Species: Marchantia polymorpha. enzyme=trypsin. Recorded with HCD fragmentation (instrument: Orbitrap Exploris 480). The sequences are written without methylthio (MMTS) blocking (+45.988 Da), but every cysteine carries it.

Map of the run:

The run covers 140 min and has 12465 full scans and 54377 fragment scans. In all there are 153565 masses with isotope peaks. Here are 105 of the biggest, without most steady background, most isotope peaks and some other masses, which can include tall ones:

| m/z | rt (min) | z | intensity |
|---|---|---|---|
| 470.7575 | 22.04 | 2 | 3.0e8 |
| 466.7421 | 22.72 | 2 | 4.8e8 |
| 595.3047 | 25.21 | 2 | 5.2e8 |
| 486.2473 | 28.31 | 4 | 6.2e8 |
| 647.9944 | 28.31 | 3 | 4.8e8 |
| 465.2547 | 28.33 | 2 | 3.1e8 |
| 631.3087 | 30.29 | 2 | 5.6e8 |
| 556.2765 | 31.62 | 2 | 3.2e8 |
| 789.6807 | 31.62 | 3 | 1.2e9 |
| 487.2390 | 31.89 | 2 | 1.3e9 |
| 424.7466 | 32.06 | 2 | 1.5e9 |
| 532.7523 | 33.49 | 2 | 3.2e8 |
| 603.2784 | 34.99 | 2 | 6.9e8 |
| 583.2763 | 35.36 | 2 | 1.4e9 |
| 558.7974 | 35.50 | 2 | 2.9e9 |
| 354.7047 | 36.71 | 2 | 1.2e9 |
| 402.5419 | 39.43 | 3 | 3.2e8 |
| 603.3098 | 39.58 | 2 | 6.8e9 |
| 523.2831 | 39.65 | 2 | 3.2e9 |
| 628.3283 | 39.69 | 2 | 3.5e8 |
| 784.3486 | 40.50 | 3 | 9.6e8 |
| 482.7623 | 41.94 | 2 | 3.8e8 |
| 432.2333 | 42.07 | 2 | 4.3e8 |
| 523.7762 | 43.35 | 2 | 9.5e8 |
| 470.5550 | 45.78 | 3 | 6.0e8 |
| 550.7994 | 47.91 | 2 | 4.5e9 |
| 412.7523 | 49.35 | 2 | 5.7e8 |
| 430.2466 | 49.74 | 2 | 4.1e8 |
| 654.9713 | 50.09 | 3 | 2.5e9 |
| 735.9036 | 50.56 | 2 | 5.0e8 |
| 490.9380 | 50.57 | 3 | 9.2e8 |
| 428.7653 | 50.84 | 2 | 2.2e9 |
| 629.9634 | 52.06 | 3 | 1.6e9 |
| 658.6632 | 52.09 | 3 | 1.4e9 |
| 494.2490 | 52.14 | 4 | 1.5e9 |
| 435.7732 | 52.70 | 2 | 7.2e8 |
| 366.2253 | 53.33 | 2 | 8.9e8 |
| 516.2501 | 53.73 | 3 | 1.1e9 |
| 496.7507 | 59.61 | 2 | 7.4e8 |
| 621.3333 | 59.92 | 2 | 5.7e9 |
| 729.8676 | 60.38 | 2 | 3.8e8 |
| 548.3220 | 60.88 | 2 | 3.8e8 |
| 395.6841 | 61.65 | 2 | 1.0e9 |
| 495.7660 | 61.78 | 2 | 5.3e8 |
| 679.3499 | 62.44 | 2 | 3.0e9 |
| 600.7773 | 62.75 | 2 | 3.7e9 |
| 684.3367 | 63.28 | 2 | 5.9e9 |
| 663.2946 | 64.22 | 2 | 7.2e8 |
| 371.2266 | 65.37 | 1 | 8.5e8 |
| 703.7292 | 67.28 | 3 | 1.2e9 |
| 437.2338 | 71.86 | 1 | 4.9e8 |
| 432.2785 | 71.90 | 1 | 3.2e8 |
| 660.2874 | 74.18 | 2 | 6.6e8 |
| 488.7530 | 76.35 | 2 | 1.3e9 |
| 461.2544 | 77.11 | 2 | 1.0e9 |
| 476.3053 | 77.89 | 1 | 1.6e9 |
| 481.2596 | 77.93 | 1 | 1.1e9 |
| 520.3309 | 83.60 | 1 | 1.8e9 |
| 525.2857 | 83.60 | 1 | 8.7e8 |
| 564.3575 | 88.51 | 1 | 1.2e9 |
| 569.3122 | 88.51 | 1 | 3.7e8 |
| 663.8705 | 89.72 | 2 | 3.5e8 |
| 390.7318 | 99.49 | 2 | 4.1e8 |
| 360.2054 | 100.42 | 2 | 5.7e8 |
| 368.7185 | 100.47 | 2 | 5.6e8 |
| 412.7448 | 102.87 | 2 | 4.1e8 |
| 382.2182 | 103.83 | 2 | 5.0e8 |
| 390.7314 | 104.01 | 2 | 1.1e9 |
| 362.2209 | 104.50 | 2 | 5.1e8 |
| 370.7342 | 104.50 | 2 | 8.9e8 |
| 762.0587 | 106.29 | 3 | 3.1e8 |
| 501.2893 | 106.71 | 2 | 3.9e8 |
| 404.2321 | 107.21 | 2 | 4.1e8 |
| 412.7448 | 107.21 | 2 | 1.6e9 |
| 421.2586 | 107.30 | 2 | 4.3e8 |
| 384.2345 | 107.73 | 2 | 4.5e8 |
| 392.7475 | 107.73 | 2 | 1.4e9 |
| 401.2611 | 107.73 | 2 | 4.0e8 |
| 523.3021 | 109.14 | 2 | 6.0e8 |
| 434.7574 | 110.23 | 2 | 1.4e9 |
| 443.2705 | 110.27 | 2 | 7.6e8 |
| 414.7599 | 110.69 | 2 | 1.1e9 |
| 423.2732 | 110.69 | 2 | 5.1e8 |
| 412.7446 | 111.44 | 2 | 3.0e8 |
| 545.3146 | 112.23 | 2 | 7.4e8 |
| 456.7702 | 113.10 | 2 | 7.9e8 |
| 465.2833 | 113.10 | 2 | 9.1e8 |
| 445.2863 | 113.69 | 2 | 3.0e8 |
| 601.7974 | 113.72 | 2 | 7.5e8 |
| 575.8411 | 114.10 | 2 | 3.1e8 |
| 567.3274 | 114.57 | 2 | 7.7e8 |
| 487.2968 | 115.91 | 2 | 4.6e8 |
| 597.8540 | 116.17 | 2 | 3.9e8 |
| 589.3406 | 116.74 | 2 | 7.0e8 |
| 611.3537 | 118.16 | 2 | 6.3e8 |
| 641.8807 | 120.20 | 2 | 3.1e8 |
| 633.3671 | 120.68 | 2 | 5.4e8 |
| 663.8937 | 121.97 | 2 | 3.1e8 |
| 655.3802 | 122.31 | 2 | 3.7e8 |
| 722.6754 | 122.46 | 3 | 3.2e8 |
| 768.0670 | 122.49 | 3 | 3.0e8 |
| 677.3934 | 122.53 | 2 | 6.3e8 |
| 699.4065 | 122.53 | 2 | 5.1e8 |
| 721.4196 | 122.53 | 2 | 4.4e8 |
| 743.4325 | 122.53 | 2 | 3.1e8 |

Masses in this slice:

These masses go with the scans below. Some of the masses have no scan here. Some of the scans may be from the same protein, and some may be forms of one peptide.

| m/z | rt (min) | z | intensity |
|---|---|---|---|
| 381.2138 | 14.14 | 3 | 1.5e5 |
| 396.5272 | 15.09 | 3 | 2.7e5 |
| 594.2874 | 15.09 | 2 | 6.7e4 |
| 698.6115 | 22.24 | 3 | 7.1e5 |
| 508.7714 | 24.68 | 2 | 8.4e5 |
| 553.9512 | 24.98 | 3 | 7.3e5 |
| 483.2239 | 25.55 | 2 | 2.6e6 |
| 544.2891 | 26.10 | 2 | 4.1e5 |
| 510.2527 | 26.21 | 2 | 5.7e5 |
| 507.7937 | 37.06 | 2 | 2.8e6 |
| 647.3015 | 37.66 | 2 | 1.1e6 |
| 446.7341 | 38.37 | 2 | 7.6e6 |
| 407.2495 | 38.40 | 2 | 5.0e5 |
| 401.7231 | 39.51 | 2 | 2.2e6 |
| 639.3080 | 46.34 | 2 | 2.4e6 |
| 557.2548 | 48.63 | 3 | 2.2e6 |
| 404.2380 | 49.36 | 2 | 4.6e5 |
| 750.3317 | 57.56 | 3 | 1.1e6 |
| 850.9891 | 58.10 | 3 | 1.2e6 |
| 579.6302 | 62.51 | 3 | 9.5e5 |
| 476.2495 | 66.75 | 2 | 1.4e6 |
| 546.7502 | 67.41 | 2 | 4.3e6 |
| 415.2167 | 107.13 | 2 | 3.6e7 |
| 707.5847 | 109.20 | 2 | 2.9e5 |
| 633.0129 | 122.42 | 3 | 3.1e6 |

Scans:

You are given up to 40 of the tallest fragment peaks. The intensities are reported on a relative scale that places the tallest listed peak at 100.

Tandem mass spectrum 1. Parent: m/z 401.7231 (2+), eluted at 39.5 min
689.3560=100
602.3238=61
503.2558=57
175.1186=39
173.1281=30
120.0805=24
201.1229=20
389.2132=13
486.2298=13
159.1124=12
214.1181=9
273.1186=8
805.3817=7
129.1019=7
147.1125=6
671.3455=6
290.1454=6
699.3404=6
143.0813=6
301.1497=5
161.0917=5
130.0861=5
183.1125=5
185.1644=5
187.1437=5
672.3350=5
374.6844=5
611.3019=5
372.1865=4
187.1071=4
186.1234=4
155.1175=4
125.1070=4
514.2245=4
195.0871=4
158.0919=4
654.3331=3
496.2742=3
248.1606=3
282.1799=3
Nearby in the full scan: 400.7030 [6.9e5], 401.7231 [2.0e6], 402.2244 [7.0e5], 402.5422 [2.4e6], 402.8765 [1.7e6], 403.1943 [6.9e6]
Fragment assignments:
| m/z | ion |
|---|---|
| 158.0919 | y1-NH3 |
| 159.1124 | int SV-CO |
| 173.1281 | a2 |
| 175.1186 | y1 |
| 183.1125 | b2-H2O |
| 186.1234 | int VN-CO |
| 187.1071 | int SV |
| 201.1229 | b2 |
| 214.1181 | int VN |
| 273.1186 | y2-NH3 |
| 282.1799 | b3-H2O |
| 290.1454 | y2 |
| 301.1497 | int SVN |
| 372.1865 | y3-NH3 |
| 389.2132 | y3 |
| 486.2298 | y4-NH3 |
| 496.2742 | b5-NH3 |
| 503.2558 | y4 |
| 602.3238 | y5 |
| 611.3019 | b6-NH3 |
| 671.3455 | y6-H2O |
| 672.3350 | y6-NH3 |
| 689.3560 | y6 |
Top candidate: LSVNVDR
Certainty: 99%
Source protein: Protein SDA1 (Mp_5g17670, A0AAF6BJF2)

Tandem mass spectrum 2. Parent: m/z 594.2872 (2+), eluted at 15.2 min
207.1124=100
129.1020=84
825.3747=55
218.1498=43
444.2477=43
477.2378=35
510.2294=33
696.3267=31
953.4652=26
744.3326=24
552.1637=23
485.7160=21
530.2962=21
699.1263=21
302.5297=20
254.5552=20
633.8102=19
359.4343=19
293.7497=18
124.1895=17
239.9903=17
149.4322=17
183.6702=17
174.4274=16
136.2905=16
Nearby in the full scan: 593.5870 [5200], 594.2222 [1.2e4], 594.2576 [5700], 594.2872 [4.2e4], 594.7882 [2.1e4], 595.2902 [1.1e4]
Fragment assignments:
| m/z | ion |
|---|---|
| 129.1020 | y1-H2O |
| 207.1124 | a2 |
| 218.1498 | y2 |
| 444.2477 | y4 |
| 477.2378 | y8(2+) |
| 485.7160 | b8(2+) |
| 510.2294 | int KEDH |
| 696.3267 | y6 |
| 744.3326 | b6 |
| 825.3747 | y7 |
| 953.4652 | y8 |
Top candidate: SFKEDHPEAK
Certainty: 99%
Source protein: HMG box domain-containing protein (AXG93_777s1140, A0A176VRX4)

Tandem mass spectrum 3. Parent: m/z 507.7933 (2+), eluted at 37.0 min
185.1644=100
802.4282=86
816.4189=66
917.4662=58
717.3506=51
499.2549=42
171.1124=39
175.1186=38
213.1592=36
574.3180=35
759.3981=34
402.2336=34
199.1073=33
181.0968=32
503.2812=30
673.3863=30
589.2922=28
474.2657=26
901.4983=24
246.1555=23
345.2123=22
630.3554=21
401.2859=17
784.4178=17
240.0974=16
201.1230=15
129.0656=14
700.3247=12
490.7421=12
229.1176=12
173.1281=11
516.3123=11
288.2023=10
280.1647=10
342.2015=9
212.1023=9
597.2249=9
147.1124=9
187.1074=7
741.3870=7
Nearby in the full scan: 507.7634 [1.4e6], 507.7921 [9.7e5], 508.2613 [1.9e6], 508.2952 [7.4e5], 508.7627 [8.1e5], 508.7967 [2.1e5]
Fragment assignments:
| m/z | ion |
|---|---|
| 147.1124 | y1 |
| 185.1644 | a2 |
| 213.1592 | b2 |
| 342.2015 | b3 |
| 345.2123 | y3 |
| 402.2336 | y4 |
| 503.2812 | y5 |
| 574.3180 | y6 |
| 673.3863 | y7 |
| 784.4178 | y8-H2O |
| 802.4282 | y8 |
| 901.4983 | y9 |
Top candidate: IVEVATGPTK
Certainty: 99%
Source protein: AIG1-type G domain-containing protein (AXG93_3559s1010, A0A176WN24)

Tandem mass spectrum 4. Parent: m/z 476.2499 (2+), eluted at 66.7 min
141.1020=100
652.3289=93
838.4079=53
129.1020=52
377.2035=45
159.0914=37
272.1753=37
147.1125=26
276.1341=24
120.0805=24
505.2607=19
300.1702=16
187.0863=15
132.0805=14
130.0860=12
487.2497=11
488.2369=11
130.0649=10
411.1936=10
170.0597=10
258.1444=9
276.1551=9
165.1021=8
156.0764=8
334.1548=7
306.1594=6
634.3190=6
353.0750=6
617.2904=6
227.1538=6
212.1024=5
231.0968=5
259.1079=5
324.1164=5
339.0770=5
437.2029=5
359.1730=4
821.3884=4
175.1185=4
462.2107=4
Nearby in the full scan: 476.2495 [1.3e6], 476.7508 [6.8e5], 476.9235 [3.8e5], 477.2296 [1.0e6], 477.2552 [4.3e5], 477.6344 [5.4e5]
Fragment assignments:
| m/z | ion |
|---|---|
| 120.0805 | imm. F |
| 129.1020 | y1-H2O |
| 130.0860 | y1-NH3 |
| 147.1125 | y1 |
| 159.0914 | imm. W |
| 231.0968 | int TE |
| 258.1444 | y2-H2O |
| 272.1753 | a2 |
| 276.1341 | int FQ |
| 276.1551 | y2 |
| 300.1702 | b2 |
| 306.1594 | int WF-CO |
| 334.1548 | int WF |
| 377.2035 | y3 |
| 411.1936 | y6-NH3(2+) |
| 462.2107 | int WFQ |
| 487.2497 | y4-H2O |
| 488.2369 | y4-NH3 |
| 505.2607 | y4 |
| 634.3190 | y5-H2O |
| 652.3289 | y5 |
| 821.3884 | y6-NH3 |
| 838.4079 | y6 |
Top candidate: IWFQTEK
Certainty: 99%
Source protein: DEAD-box RNA helicase (Mp_4g21330, A0AAF6BC97)

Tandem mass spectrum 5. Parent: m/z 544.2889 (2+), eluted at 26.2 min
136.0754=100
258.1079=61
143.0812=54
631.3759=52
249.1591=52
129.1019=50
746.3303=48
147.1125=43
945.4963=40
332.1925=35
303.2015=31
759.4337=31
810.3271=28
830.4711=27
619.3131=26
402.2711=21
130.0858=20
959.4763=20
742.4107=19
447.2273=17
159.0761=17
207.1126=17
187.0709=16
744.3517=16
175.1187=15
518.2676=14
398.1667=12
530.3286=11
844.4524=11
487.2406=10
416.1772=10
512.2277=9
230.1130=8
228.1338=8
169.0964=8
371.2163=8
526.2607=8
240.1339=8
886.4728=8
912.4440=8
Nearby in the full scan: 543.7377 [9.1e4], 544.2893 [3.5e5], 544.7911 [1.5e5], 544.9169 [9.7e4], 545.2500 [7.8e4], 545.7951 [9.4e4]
Fragment assignments:
| m/z | ion |
|---|---|
| 129.1019 | y1-H2O |
| 130.0858 | y1-NH3 |
| 143.0812 | b2 |
| 147.1125 | y1 |
| 159.0761 | int AD-CO |
| 187.0709 | int AD |
| 228.1338 | int QV |
| 230.1130 | a3 |
| 258.1079 | b3 |
| 303.2015 | y3 |
| 371.2163 | y7-H2O(2+) |
| 402.2711 | y4 |
| 416.1772 | int DAQT |
| 530.3286 | y5 |
| 631.3759 | y6 |
| 742.4107 | y7-NH3 |
| 759.4337 | y7 |
| 830.4711 | y8 |
| 945.4963 | y9 |
Top candidate: AADAQTQVGVK
Certainty: 99%
Source protein: Uncharacterized protein (AXG93_1962s1700, A0A176WF98)

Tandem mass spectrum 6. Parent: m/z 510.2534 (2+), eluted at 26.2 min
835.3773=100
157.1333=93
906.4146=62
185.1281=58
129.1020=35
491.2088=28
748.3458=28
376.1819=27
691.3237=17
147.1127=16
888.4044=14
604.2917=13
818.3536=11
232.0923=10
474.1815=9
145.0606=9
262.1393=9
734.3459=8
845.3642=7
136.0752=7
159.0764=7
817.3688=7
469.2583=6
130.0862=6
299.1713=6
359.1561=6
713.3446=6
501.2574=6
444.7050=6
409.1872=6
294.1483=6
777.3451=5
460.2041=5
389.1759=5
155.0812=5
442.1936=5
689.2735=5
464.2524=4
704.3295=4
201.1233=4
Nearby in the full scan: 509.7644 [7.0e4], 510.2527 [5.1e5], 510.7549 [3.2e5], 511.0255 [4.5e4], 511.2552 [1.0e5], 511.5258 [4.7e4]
Fragment assignments:
| m/z | ion |
|---|---|
| 129.1020 | y1-H2O |
| 130.0862 | y1-NH3 |
| 145.0606 | int SG |
| 147.1127 | y1 |
| 157.1333 | a2 |
| 159.0764 | int AS |
| 185.1281 | b2 |
| 201.1233 | int SL |
| 232.0923 | int SGS |
| 262.1393 | y2 |
| 359.1561 | y3-NH3 |
| 376.1819 | y3 |
| 409.1872 | y8-H2O(2+) |
| 444.7050 | y9-H2O(2+) |
| 474.1815 | y4-NH3 |
| 491.2088 | y4 |
| 604.2917 | y5 |
| 691.3237 | y6 |
| 748.3458 | y7 |
| 817.3688 | y8-H2O |
| 818.3536 | y8-NH3 |
| 835.3773 | y8 |
| 888.4044 | y9-H2O |
| 906.4146 | y9 |
Top candidate: IASGSLDNDK
Certainty: 99%
Source protein: WDR5-like beta-propeller domain-containing protein (AXG93_4031s1510, A0A176WCZ5)

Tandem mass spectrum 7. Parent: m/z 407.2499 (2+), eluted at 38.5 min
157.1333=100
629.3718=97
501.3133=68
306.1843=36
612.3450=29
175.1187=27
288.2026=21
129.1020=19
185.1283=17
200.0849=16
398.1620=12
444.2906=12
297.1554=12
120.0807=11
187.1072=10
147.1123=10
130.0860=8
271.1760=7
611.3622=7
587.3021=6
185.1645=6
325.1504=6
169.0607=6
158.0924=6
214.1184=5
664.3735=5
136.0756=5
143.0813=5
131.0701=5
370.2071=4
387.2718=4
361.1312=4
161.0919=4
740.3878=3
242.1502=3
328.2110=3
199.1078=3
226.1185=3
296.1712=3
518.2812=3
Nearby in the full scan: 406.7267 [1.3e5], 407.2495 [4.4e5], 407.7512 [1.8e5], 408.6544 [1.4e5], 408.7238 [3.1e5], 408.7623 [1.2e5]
Fragment assignments:
| m/z | ion |
|---|---|
| 157.1333 | a2 |
| 158.0924 | y1-NH3 |
| 175.1187 | y1 |
| 185.1283 | b2 |
| 214.1184 | int GGV |
| 242.1502 | int IQ |
| 271.1760 | y2-NH3 |
| 288.2026 | y2 |
| 370.2071 | b4 |
| 387.2718 | y3 |
| 444.2906 | y4 |
| 501.3133 | y5 |
| 612.3450 | y6-NH3 |
| 629.3718 | y6 |
Top candidate: AIQGGVLR
Certainty: 99%
Source protein: Uncharacterized protein (AXG93_1962s1700, A0A176WF98)

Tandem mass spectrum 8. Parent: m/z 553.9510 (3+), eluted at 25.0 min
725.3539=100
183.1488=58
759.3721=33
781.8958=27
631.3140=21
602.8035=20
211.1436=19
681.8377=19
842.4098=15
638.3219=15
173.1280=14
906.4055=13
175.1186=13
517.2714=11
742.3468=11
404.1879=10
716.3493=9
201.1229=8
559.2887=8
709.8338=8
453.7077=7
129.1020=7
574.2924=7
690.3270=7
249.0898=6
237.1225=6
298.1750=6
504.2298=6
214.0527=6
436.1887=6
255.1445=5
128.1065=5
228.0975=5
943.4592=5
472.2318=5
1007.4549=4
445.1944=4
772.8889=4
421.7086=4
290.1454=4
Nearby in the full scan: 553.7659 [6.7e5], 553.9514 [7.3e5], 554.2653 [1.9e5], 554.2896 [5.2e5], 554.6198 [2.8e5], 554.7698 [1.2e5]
Fragment assignments: no assignments
Top candidate: no reliable match
Part of the spectrum fits: VTM[Oxidation]QNLNDR (2+), giving y1 175.1186, b2 201.1229, y2 290.1454, y3 404.1879, y4 517.2714, y5 631.3140, y6 759.3721, y7 906.4055, y8 1007.4549

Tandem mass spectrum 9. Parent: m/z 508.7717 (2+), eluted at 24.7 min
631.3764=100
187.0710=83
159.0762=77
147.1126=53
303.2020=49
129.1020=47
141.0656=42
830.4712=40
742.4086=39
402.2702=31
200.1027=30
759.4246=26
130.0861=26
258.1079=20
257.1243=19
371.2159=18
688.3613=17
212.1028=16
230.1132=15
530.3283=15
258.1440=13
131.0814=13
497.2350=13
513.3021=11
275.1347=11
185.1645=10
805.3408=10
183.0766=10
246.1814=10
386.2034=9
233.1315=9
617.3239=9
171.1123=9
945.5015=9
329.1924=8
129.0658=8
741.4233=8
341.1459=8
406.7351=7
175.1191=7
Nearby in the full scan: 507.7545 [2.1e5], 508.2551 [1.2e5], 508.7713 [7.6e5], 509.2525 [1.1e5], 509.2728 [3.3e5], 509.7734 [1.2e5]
Compared with scan 5, the neutral mass is about 71.03 Da lighter. Shared peaks include scan 5's y1, y3, y4, y5, y6, y8 and y9. Shifted by that mass: that scan's b3 to 187.0710 (b2 here).
Fragment assignments:
| m/z | ion |
|---|---|
| 129.1020 | y1-H2O |
| 130.0861 | y1-NH3 |
| 147.1126 | y1 |
| 159.0762 | a2 |
| 187.0710 | b2 |
| 200.1027 | int AQ |
| 230.1132 | a3 |
| 246.1814 | y2 |
| 258.1079 | b3 |
| 303.2020 | y3 |
| 371.2159 | y7-H2O(2+) |
| 386.2034 | int TQVG |
| 402.2702 | y4 |
| 406.7351 | y8-H2O(2+) |
| 513.3021 | y5-NH3 |
| 530.3283 | y5 |
| 631.3764 | y6 |
| 741.4233 | y7-H2O |
| 742.4086 | y7-NH3 |
| 830.4712 | y8 |
| 945.5015 | y9 |
Top candidate: ADAQTQVGVK
Certainty: 99%
Source protein: Uncharacterized protein (AXG93_1962s1700, A0A176WF98)

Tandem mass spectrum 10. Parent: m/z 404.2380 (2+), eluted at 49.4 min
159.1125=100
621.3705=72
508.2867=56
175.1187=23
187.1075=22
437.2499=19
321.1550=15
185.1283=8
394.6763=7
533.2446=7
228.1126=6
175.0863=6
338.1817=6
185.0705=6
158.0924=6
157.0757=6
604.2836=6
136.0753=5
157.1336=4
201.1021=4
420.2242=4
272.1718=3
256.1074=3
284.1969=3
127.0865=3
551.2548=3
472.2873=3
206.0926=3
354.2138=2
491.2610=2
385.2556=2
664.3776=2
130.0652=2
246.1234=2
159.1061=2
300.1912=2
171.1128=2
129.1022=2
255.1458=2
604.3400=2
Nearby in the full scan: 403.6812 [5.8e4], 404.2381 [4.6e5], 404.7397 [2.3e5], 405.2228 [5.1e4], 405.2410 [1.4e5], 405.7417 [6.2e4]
Fragment assignments:
| m/z | ion |
|---|---|
| 136.0753 | imm. Y |
| 157.1336 | int IA-CO |
| 158.0924 | y1-NH3 |
| 159.1125 | a2 |
| 171.1128 | int AV |
| 175.1187 | y1 |
| 185.1283 | int IA |
| 187.1075 | b2 |
| 284.1969 | int VIA |
| 300.1912 | b3 |
| 321.1550 | y2-NH3 |
| 338.1817 | y2 |
| 420.2242 | y3-NH3 |
| 437.2499 | y3 |
| 491.2610 | y4-NH3 |
| 508.2867 | y4 |
| 604.3400 | y5-NH3 |
| 621.3705 | y5 |
Top candidate: SVIAVYR
Certainty: 99%
Source protein: Protein SDA1 (Mp_5g17670, A0AAF6BJF2)

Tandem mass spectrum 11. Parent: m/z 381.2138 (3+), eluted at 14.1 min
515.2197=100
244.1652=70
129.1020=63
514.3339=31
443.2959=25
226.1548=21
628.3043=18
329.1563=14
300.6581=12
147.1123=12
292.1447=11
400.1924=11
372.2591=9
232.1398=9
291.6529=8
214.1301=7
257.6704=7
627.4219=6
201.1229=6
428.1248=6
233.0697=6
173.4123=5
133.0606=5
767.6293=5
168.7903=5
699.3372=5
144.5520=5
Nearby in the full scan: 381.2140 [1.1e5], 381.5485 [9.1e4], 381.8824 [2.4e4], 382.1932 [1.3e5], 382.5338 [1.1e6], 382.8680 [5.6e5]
Fragment assignments:
| m/z | ion |
|---|---|
| 129.1020 | y1-H2O |
| 147.1123 | y1 |
| 214.1301 | b2 |
| 226.1548 | y2-H2O |
| 244.1652 | y2 |
| 257.6704 | y5(2+) |
| 329.1563 | b3 |
| 372.2591 | y3 |
| 400.1924 | b4 |
| 443.2959 | y4 |
| 514.3339 | y5 |
| 515.2197 | b5 |
| 627.4219 | y6 |
| 628.3043 | b6 |
| 699.3372 | b7 |
Top candidate: GRN[Deamidated]ADLAAKPK
Certainty: 99%
Source protein: Protein SDA1 (Mp_5g17670, A0AAF6BJF2)

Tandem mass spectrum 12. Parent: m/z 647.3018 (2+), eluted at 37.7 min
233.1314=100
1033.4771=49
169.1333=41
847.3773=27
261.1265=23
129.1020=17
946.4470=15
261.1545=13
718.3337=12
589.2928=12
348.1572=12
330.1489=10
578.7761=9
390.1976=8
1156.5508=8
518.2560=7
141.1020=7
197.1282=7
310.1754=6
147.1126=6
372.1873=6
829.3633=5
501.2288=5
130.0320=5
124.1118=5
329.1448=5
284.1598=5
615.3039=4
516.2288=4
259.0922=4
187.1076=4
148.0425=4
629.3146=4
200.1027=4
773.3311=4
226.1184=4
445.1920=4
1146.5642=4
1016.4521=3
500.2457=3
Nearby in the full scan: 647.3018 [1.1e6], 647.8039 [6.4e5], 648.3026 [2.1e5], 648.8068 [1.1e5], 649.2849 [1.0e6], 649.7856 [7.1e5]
Fragment assignments:
| m/z | ion |
|---|---|
| 129.1020 | y1-H2O |
| 147.1126 | y1 |
| 187.1076 | int SV |
| 197.1282 | b2-CH4SO |
| 200.1027 | int AQ |
| 233.1314 | a2 |
| 259.0922 | int EE |
| 261.1265 | b2 |
| 261.1545 | y2 |
| 284.1598 | b3-CH4SO |
| 329.1448 | int EAQ |
| 330.1489 | b3-H2O |
| 348.1572 | b3 |
| 372.1873 | y3-H2O |
| 390.1976 | y3 |
| 445.1920 | int SVEE |
| 500.2457 | y4-H2O |
| 501.2288 | y4-NH3 |
| 518.2560 | y4 |
| 589.2928 | y5 |
| 615.3039 | precursor-CH4SO(2+) |
| 718.3337 | y6 |
| 829.3633 | y7-H2O |
| 847.3773 | y7 |
| 946.4470 | y8 |
| 1016.4521 | y9-NH3 |
| 1033.4771 | y9 |
| 1146.5642 | y10 |
Top candidate: M[Oxidation]ISVEEAQENK
Certainty: 99%
Source protein: DEAD-box RNA helicase (Mp_4g21330, A0AAF6BC97)

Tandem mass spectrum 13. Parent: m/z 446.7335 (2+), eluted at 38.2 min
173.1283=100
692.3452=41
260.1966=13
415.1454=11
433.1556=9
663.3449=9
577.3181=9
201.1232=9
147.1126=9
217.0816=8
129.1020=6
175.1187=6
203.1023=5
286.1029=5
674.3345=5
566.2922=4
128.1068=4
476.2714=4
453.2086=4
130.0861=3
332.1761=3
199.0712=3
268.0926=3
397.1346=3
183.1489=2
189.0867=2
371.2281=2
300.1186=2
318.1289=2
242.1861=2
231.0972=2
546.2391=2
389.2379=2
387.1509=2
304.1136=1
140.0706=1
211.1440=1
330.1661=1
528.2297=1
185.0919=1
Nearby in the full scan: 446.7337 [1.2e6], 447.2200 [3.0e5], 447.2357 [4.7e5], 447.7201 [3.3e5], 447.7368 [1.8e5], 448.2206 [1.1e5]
Fragment assignments:
| m/z | ion |
|---|---|
| 129.1020 | y1-H2O |
| 130.0861 | y1-NH3 |
| 147.1126 | y1 |
| 173.1283 | a2 |
| 189.0867 | int TS |
| 199.0712 | int DT-H2O |
| 201.1232 | b2 |
| 217.0816 | int DT |
| 242.1861 | y2-H2O |
| 260.1966 | y2 |
| 286.1029 | int DTS-H2O |
| 300.1186 | int TSE-H2O |
| 304.1136 | int DTS |
| 318.1289 | int TSE |
| 330.1661 | int IDT |
| 371.2281 | y3-H2O |
| 389.2379 | y3 |
| 433.1556 | int DTSE |
| 476.2714 | y4 |
| 577.3181 | y5 |
| 674.3345 | y6-H2O |
| 692.3452 | y6 |
Top candidate: SIDTSEIK
Certainty: 99%
Source protein: Protein SDA1 (Mp_5g17670, A0AAF6BJF2)

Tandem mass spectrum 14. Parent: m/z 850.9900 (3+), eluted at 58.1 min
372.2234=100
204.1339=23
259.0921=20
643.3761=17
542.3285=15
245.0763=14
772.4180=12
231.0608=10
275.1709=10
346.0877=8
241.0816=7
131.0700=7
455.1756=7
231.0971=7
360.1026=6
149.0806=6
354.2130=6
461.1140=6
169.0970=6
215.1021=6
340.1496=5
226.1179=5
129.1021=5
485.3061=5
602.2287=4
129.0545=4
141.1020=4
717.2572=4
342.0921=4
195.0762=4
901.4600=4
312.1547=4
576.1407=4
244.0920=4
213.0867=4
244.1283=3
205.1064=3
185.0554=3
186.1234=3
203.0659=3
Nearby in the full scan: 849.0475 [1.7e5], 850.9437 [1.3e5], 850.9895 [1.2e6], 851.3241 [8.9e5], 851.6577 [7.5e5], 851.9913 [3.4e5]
Fragment assignments:
| m/z | ion |
|---|---|
| 129.1021 | y1-H2O |
| 141.1020 | int PA-CO |
| 169.0970 | int PA |
| 186.1234 | y2-H2O |
| 203.0659 | int DD-CO |
| 204.1339 | y2 |
| 215.1021 | int VD |
| 226.1179 | int PAG |
| 231.0608 | int DD |
| 231.0971 | a2 |
| 241.0816 | b2-H2O |
| 244.0920 | int DQ |
| 245.0763 | int DE |
| 259.0921 | b2 |
| 275.1709 | y3 |
| 340.1496 | b3-H2O |
| 342.0921 | int DED-H2O |
| 346.0877 | int DDD |
| 354.2130 | y4-H2O |
| 360.1026 | int DED |
| 372.2234 | y4 |
| 455.1756 | b4-H2O |
| 461.1140 | int DDDD |
| 485.3061 | y5 |
| 542.3285 | y6 |
| 602.2287 | b5 |
| 643.3761 | y7 |
| 717.2572 | b6 |
| 772.4180 | y8 |
| 901.4600 | y9 |
Top candidate: EEVDEDQDDDDDDDEETGLPAGK
Certainty: 99%
Source protein: DEAD-box RNA helicase (Mp_4g21330, A0AAF6BC97)

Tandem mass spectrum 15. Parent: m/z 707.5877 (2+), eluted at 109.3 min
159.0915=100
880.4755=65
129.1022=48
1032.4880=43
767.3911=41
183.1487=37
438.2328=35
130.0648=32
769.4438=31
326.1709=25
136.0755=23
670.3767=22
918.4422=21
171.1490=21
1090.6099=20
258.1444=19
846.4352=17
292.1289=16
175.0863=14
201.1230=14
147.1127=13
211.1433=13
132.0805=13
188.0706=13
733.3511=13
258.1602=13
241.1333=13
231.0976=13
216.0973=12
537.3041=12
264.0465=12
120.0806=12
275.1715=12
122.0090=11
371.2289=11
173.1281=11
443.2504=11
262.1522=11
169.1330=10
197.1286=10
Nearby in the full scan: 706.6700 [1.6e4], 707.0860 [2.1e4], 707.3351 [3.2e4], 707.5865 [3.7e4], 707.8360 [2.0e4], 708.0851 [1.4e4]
Fragment assignments: no assignments
Top candidate: no confident match
Part of the spectrum fits: LKEVEAVCNPIITEVYQK (3+), giving y1 147.1127, y2 275.1715, b3 371.2289, y3 438.2328, y4 537.3041, b6 670.3767, y6 767.3911, b7 769.4438, y7 880.4755, b8 918.4422, b9 1032.4880, y9 1090.6099

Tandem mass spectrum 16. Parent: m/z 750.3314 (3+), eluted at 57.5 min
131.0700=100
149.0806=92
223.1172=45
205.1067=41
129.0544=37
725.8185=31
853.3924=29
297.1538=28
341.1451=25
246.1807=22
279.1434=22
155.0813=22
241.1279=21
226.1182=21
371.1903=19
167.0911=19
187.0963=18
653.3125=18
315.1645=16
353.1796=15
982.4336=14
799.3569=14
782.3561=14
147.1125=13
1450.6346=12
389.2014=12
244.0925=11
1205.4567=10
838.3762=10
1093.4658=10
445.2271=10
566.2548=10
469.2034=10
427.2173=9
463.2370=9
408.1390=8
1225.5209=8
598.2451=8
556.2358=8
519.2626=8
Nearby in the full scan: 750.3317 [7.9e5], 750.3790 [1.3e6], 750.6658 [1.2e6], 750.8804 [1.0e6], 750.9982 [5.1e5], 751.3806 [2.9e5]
Fragment assignments:
| m/z | ion |
|---|---|
| 147.1125 | y1 |
| 226.1182 | int GPA |
| 244.0925 | b3-H2O |
| 246.1807 | y2 |
| 297.1538 | int APGA |
| 341.1451 | int PGAD |
| 408.1390 | int YED |
| 469.2034 | int PGADQ |
| 556.2358 | b7-H2O |
| 598.2451 | int PGADQE |
| 653.3125 | y5 |
| 725.8185 | y13(2+) |
| 782.3561 | y6 |
| 799.3569 | b10 |
| 838.3762 | y16(2+) |
| 853.3924 | y7 |
| 982.4336 | y8 |
| 1093.4658 | y9-NH3 |
| 1225.5209 | y10 |
| 1450.6346 | y13 |
Top candidate: SSSSGPAPGAPGADQEAEYEDVK
Certainty: 90%
Source protein: Uncharacterized protein (AXG93_1962s1700, A0A176WF98)

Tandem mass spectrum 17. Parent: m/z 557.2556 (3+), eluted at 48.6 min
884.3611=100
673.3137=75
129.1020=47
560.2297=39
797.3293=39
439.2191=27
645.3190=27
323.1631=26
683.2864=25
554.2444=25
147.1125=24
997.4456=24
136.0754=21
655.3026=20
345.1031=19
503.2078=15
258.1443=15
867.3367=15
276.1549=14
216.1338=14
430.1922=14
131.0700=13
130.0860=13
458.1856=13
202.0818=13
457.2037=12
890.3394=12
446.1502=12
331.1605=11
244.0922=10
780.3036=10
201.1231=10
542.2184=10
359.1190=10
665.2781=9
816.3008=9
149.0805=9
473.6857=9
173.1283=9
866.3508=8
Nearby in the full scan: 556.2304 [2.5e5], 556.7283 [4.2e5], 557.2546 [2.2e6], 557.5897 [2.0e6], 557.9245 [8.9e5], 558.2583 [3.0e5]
Fragment assignments:
| m/z | ion |
|---|---|
| 129.1020 | y1-H2O |
| 130.0860 | y1-NH3 |
| 136.0754 | imm. Y |
| 147.1125 | y1 |
| 173.1283 | int LS-CO |
| 201.1231 | int LS |
| 202.0818 | int SN |
| 216.1338 | b2 |
| 244.0922 | int NE |
| 258.1443 | y2-H2O |
| 276.1549 | y2 |
| 331.1605 | b3 |
| 345.1031 | int DGDG |
| 359.1190 | int NED |
| 439.2191 | y3 |
| 446.1502 | int SNED |
| 503.2078 | b5 |
| 542.2184 | b6-H2O |
| 554.2444 | y4 |
| 560.2297 | b6 |
| 645.3190 | a7 |
| 655.3026 | b7-H2O |
| 665.2781 | y5-H2O |
| 673.3137 | b7 |
| 683.2864 | y5 |
| 780.3036 | y6-NH3 |
| 797.3293 | y6 |
| 866.3508 | y7-H2O |
| 867.3367 | y7-NH3 |
| 884.3611 | y7 |
| 997.4456 | y8 |
Top candidate: SKDGDGILSNEDYEK
Certainty: 99%
Source protein: Protein SDA1 (Mp_5g17670, A0AAF6BJF2)

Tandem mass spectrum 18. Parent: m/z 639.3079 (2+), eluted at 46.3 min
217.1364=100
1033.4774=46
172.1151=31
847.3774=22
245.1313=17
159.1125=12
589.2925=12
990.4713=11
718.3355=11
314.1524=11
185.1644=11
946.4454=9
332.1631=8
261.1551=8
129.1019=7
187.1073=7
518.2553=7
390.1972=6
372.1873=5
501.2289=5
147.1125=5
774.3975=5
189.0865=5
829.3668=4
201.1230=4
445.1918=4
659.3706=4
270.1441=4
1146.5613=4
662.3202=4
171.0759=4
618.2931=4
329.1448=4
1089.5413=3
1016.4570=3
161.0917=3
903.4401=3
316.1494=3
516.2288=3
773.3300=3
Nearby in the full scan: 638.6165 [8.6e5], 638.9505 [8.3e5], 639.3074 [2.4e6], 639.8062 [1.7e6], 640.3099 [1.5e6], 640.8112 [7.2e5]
Compared with scan 12, the neutral mass is about 15.99 Da lighter. The peaks in common include scan 12's y3, y4, y5, y6, y7, y8, y9 and y10. Shifted by that mass: scan 12's b2 to 245.1313, b3 to 332.1631.
Fragment assignments:
| m/z | ion |
|---|---|
| 129.1019 | y1-H2O |
| 147.1125 | y1 |
| 159.1125 | int SV-CO |
| 187.1073 | int SV |
| 201.1230 | int IS |
| 217.1364 | a2 |
| 245.1313 | b2 |
| 261.1551 | y2 |
| 314.1524 | b3-H2O |
| 316.1494 | int SVE |
| 329.1448 | int EAQ |
| 332.1631 | b3 |
| 372.1873 | y3-H2O |
| 390.1972 | y3 |
| 445.1918 | int SVEE |
| 501.2289 | y4-NH3 |
| 518.2553 | y4 |
| 589.2925 | y5 |
| 718.3355 | y6 |
| 829.3668 | y7-H2O |
| 847.3774 | y7 |
| 946.4454 | y8 |
| 1016.4570 | y9-NH3 |
| 1033.4774 | y9 |
| 1146.5613 | y10 |
Top candidate: MISVEEAQENK
Certainty: 90%
Source protein: DEAD-box RNA helicase (Mp_4g21330, A0AAF6BC97)

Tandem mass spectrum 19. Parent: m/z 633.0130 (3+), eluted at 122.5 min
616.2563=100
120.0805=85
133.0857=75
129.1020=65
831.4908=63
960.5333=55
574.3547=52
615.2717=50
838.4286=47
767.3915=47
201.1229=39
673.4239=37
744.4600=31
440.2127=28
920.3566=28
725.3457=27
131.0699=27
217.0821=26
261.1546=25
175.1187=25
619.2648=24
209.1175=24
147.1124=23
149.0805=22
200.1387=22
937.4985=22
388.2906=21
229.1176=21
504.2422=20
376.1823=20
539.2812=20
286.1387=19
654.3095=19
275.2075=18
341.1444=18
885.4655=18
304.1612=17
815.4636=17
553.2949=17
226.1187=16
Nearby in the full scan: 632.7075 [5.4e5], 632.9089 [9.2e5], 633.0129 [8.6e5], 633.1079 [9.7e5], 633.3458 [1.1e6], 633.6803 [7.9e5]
Fragment assignments:
| m/z | ion |
|---|---|
| 129.1020 | y1-H2O |
| 147.1124 | y1 |
| 275.2075 | y2 |
| 286.1387 | int VDA |
| 341.1444 | int PQD |
| 388.2906 | y3 |
| 440.2127 | int PQDV |
| 539.2812 | int PQDVV |
| 553.2949 | b5 |
| 574.3547 | y5 |
| 654.3095 | int PQDVVD |
| 673.4239 | y6 |
| 744.4600 | y7 |
| 767.3915 | b7 |
| 831.4908 | y8 |
| 838.4286 | b8 |
| 937.4985 | b9 |
| 960.5333 | y9 |
Top candidate: LPQDVVDAVESAVADLKK
Certainty: 99%
Source protein: Uncharacterized protein (AXG93_1962s1700, A0A176WF98)

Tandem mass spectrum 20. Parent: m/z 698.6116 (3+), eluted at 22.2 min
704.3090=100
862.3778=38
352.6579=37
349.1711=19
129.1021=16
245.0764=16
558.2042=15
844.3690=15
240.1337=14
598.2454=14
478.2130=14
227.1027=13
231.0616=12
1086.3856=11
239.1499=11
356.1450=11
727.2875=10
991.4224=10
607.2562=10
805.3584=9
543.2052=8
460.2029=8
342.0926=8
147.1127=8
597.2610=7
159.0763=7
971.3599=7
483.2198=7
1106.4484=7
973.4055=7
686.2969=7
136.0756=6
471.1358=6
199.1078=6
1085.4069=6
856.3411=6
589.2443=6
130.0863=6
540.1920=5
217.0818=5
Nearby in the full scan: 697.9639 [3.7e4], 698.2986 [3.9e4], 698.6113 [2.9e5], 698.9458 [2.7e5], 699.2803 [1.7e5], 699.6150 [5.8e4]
Fragment assignments:
| m/z | ion |
|---|---|
| 129.1021 | y1-H2O |
| 130.0863 | y1-NH3 |
| 147.1127 | y1 |
| 159.0763 | int GT |
| 199.1078 | int TP |
| 217.0818 | int ES |
| 227.1027 | int PE |
| 231.0616 | int DD |
| 239.1499 | b2-H2O |
| 240.1337 | b2-NH3 |
| 245.0764 | int DE |
| 349.1711 | y3 |
| 352.6579 | y6(2+) |
| 356.1450 | int PEE |
| 460.2029 | y4-H2O |
| 478.2130 | y4 |
| 483.2198 | b4-NH3 |
| 543.2052 | b9-H2O(2+) |
| 558.2042 | int PEESD |
| 589.2443 | y5-H2O |
| 597.2610 | b5-H2O |
| 598.2454 | b5-NH3 |
| 607.2562 | y5 |
| 686.2969 | y6-H2O |
| 704.3090 | y6 |
| 727.2875 | b6-NH3 |
| 805.3584 | y7 |
| 844.3690 | y8-H2O |
| 862.3778 | y8 |
| 971.3599 | b8-NH3 |
| 973.4055 | y9-H2O |
| 991.4224 | y9 |
| 1085.4069 | b9-H2O |
| 1086.3856 | b9-NH3 |
| 1106.4484 | y10 |
Top candidate: QKQDDEEDDEGTPEESDK
Certainty: 99%
Source protein: HMG box domain-containing protein (AXG93_777s1140, A0A176VRX4)

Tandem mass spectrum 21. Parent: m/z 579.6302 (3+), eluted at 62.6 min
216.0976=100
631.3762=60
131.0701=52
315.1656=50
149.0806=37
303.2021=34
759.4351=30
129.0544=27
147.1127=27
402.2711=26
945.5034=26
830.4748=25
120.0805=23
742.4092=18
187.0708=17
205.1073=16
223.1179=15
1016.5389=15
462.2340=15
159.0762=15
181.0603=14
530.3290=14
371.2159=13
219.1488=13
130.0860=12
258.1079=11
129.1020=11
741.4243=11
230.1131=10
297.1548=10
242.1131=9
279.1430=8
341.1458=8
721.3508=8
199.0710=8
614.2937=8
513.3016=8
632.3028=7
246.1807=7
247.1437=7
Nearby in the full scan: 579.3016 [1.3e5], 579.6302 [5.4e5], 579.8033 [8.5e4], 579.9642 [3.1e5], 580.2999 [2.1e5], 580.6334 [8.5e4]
Against scan 5, the neutral mass is about 649.31 Da heavier. Shared peaks include scan 5's y1, y3, y4, y5, y6, y7, y8 and y9.
Fragment assignments:
| m/z | ion |
|---|---|
| 120.0805 | imm. F |
| 129.1020 | y1-H2O |
| 130.0860 | y1-NH3 |
| 147.1127 | y1 |
| 159.0762 | int AD-CO |
| 187.0708 | int AD |
| 199.0710 | b2-NH3 |
| 216.0976 | b2 |
| 219.1488 | int VF-CO |
| 230.1131 | int QT |
| 246.1807 | y2 |
| 247.1437 | int VF |
| 258.1079 | int AAD |
| 297.1548 | b3-H2O |
| 303.2021 | y3 |
| 315.1656 | b3 |
| 371.2159 | y7-H2O(2+) |
| 402.2711 | y4 |
| 462.2340 | b4 |
| 513.3016 | y5-NH3 |
| 530.3290 | y5 |
| 631.3762 | y6 |
| 632.3028 | b6-H2O |
| 721.3508 | b7 |
| 741.4243 | y7-H2O |
| 742.4092 | y7-NH3 |
| 759.4351 | y7 |
| 830.4748 | y8 |
| 945.5034 | y9 |
| 1016.5389 | y10 |
Top candidate: SQVFSTAADAQTQVGVK
Certainty: 99%
Source protein: Uncharacterized protein (AXG93_1962s1700, A0A176WF98)

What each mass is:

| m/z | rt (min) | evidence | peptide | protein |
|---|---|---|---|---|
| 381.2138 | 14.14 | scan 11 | GRN[Deamidated]ADLAAKPK | Protein SDA1 (A0AAF6BJF2) |
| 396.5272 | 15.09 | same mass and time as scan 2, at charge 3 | SFKEDHPEAK | HMG box domain-containing protein (A0A176VRX4) |
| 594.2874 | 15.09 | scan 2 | SFKEDHPEAK | HMG box domain-containing protein (A0A176VRX4) |
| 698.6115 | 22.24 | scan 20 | QKQDDEEDDEGTPEESDK | HMG box domain-containing protein (A0A176VRX4) |
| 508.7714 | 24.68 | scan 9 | ADAQTQVGVK | Uncharacterized protein (A0A176WF98) |
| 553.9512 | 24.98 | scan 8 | unknown | - |
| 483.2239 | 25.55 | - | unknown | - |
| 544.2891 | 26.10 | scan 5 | AADAQTQVGVK | Uncharacterized protein (A0A176WF98) |
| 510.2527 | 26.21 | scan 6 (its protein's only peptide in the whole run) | IASGSLDNDK | WDR5-like beta-propeller domain-containing protein (A0A176WCZ5) (rests on one peptide) |
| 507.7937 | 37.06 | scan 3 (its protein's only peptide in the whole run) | IVEVATGPTK | AIG1-type G domain-containing protein (A0A176WN24) (rests on one peptide) |
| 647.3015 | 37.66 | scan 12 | M[Oxidation]ISVEEAQENK | DEAD-box RNA helicase (A0AAF6BC97) |
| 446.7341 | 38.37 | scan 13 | SIDTSEIK | Protein SDA1 (A0AAF6BJF2) |
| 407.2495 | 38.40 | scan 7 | AIQGGVLR | Uncharacterized protein (A0A176WF98) |
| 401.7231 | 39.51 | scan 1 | LSVNVDR | Protein SDA1 (A0AAF6BJF2) |
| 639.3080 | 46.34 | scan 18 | MISVEEAQENK | DEAD-box RNA helicase (A0AAF6BC97) |
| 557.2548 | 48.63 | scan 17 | SKDGDGILSNEDYEK | Protein SDA1 (A0AAF6BJF2) |
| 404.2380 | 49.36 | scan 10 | SVIAVYR | Protein SDA1 (A0AAF6BJF2) |
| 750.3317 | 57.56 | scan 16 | SSSSGPAPGAPGADQEAEYEDVK | Uncharacterized protein (A0A176WF98) |
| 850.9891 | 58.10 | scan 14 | EEVDEDQDDDDDDDEETGLPAGK | DEAD-box RNA helicase (A0AAF6BC97) |
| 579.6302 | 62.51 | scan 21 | SQVFSTAADAQTQVGVK | Uncharacterized protein (A0A176WF98) |
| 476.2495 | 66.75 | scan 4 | IWFQTEK | DEAD-box RNA helicase (A0AAF6BC97) |
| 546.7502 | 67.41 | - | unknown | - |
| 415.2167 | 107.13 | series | likely an ethoxylated polymer, in a series with steps of C2H4O | - |
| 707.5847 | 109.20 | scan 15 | unknown | - |
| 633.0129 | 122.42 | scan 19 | LPQDVVDAVESAVADLKK | Uncharacterized protein (A0A176WF98) |

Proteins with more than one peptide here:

- Scans 1, 10, 11, 13 and 17: 5 peptides of Protein SDA1 (Mp_5g17670, A0AAF6BJF2). These scans cover residues 263-269, 464-470, 483-493 and 638-660 of its 795 residues.
- Scans 2 and 20: 2 peptides of HMG box domain-containing protein (AXG93_777s1140, A0A176VRX4). These scans cover residues 76-85 and 130-147 of its 173 residues.
- Scans 4, 12, 14 and 18: 3 peptides of DEAD-box RNA helicase (Mp_4g21330, A0AAF6BC97). These scans cover residues 620-626, 647-657 and 683-705 of its 804 residues.
- Scans 5, 7, 9, 16, 19 and 21: 6 peptides of Uncharacterized protein (AXG93_1962s1700, A0A176WF98). These scans cover residues 434-441, 481-497, 615-632 and 662-684 of its 690 residues.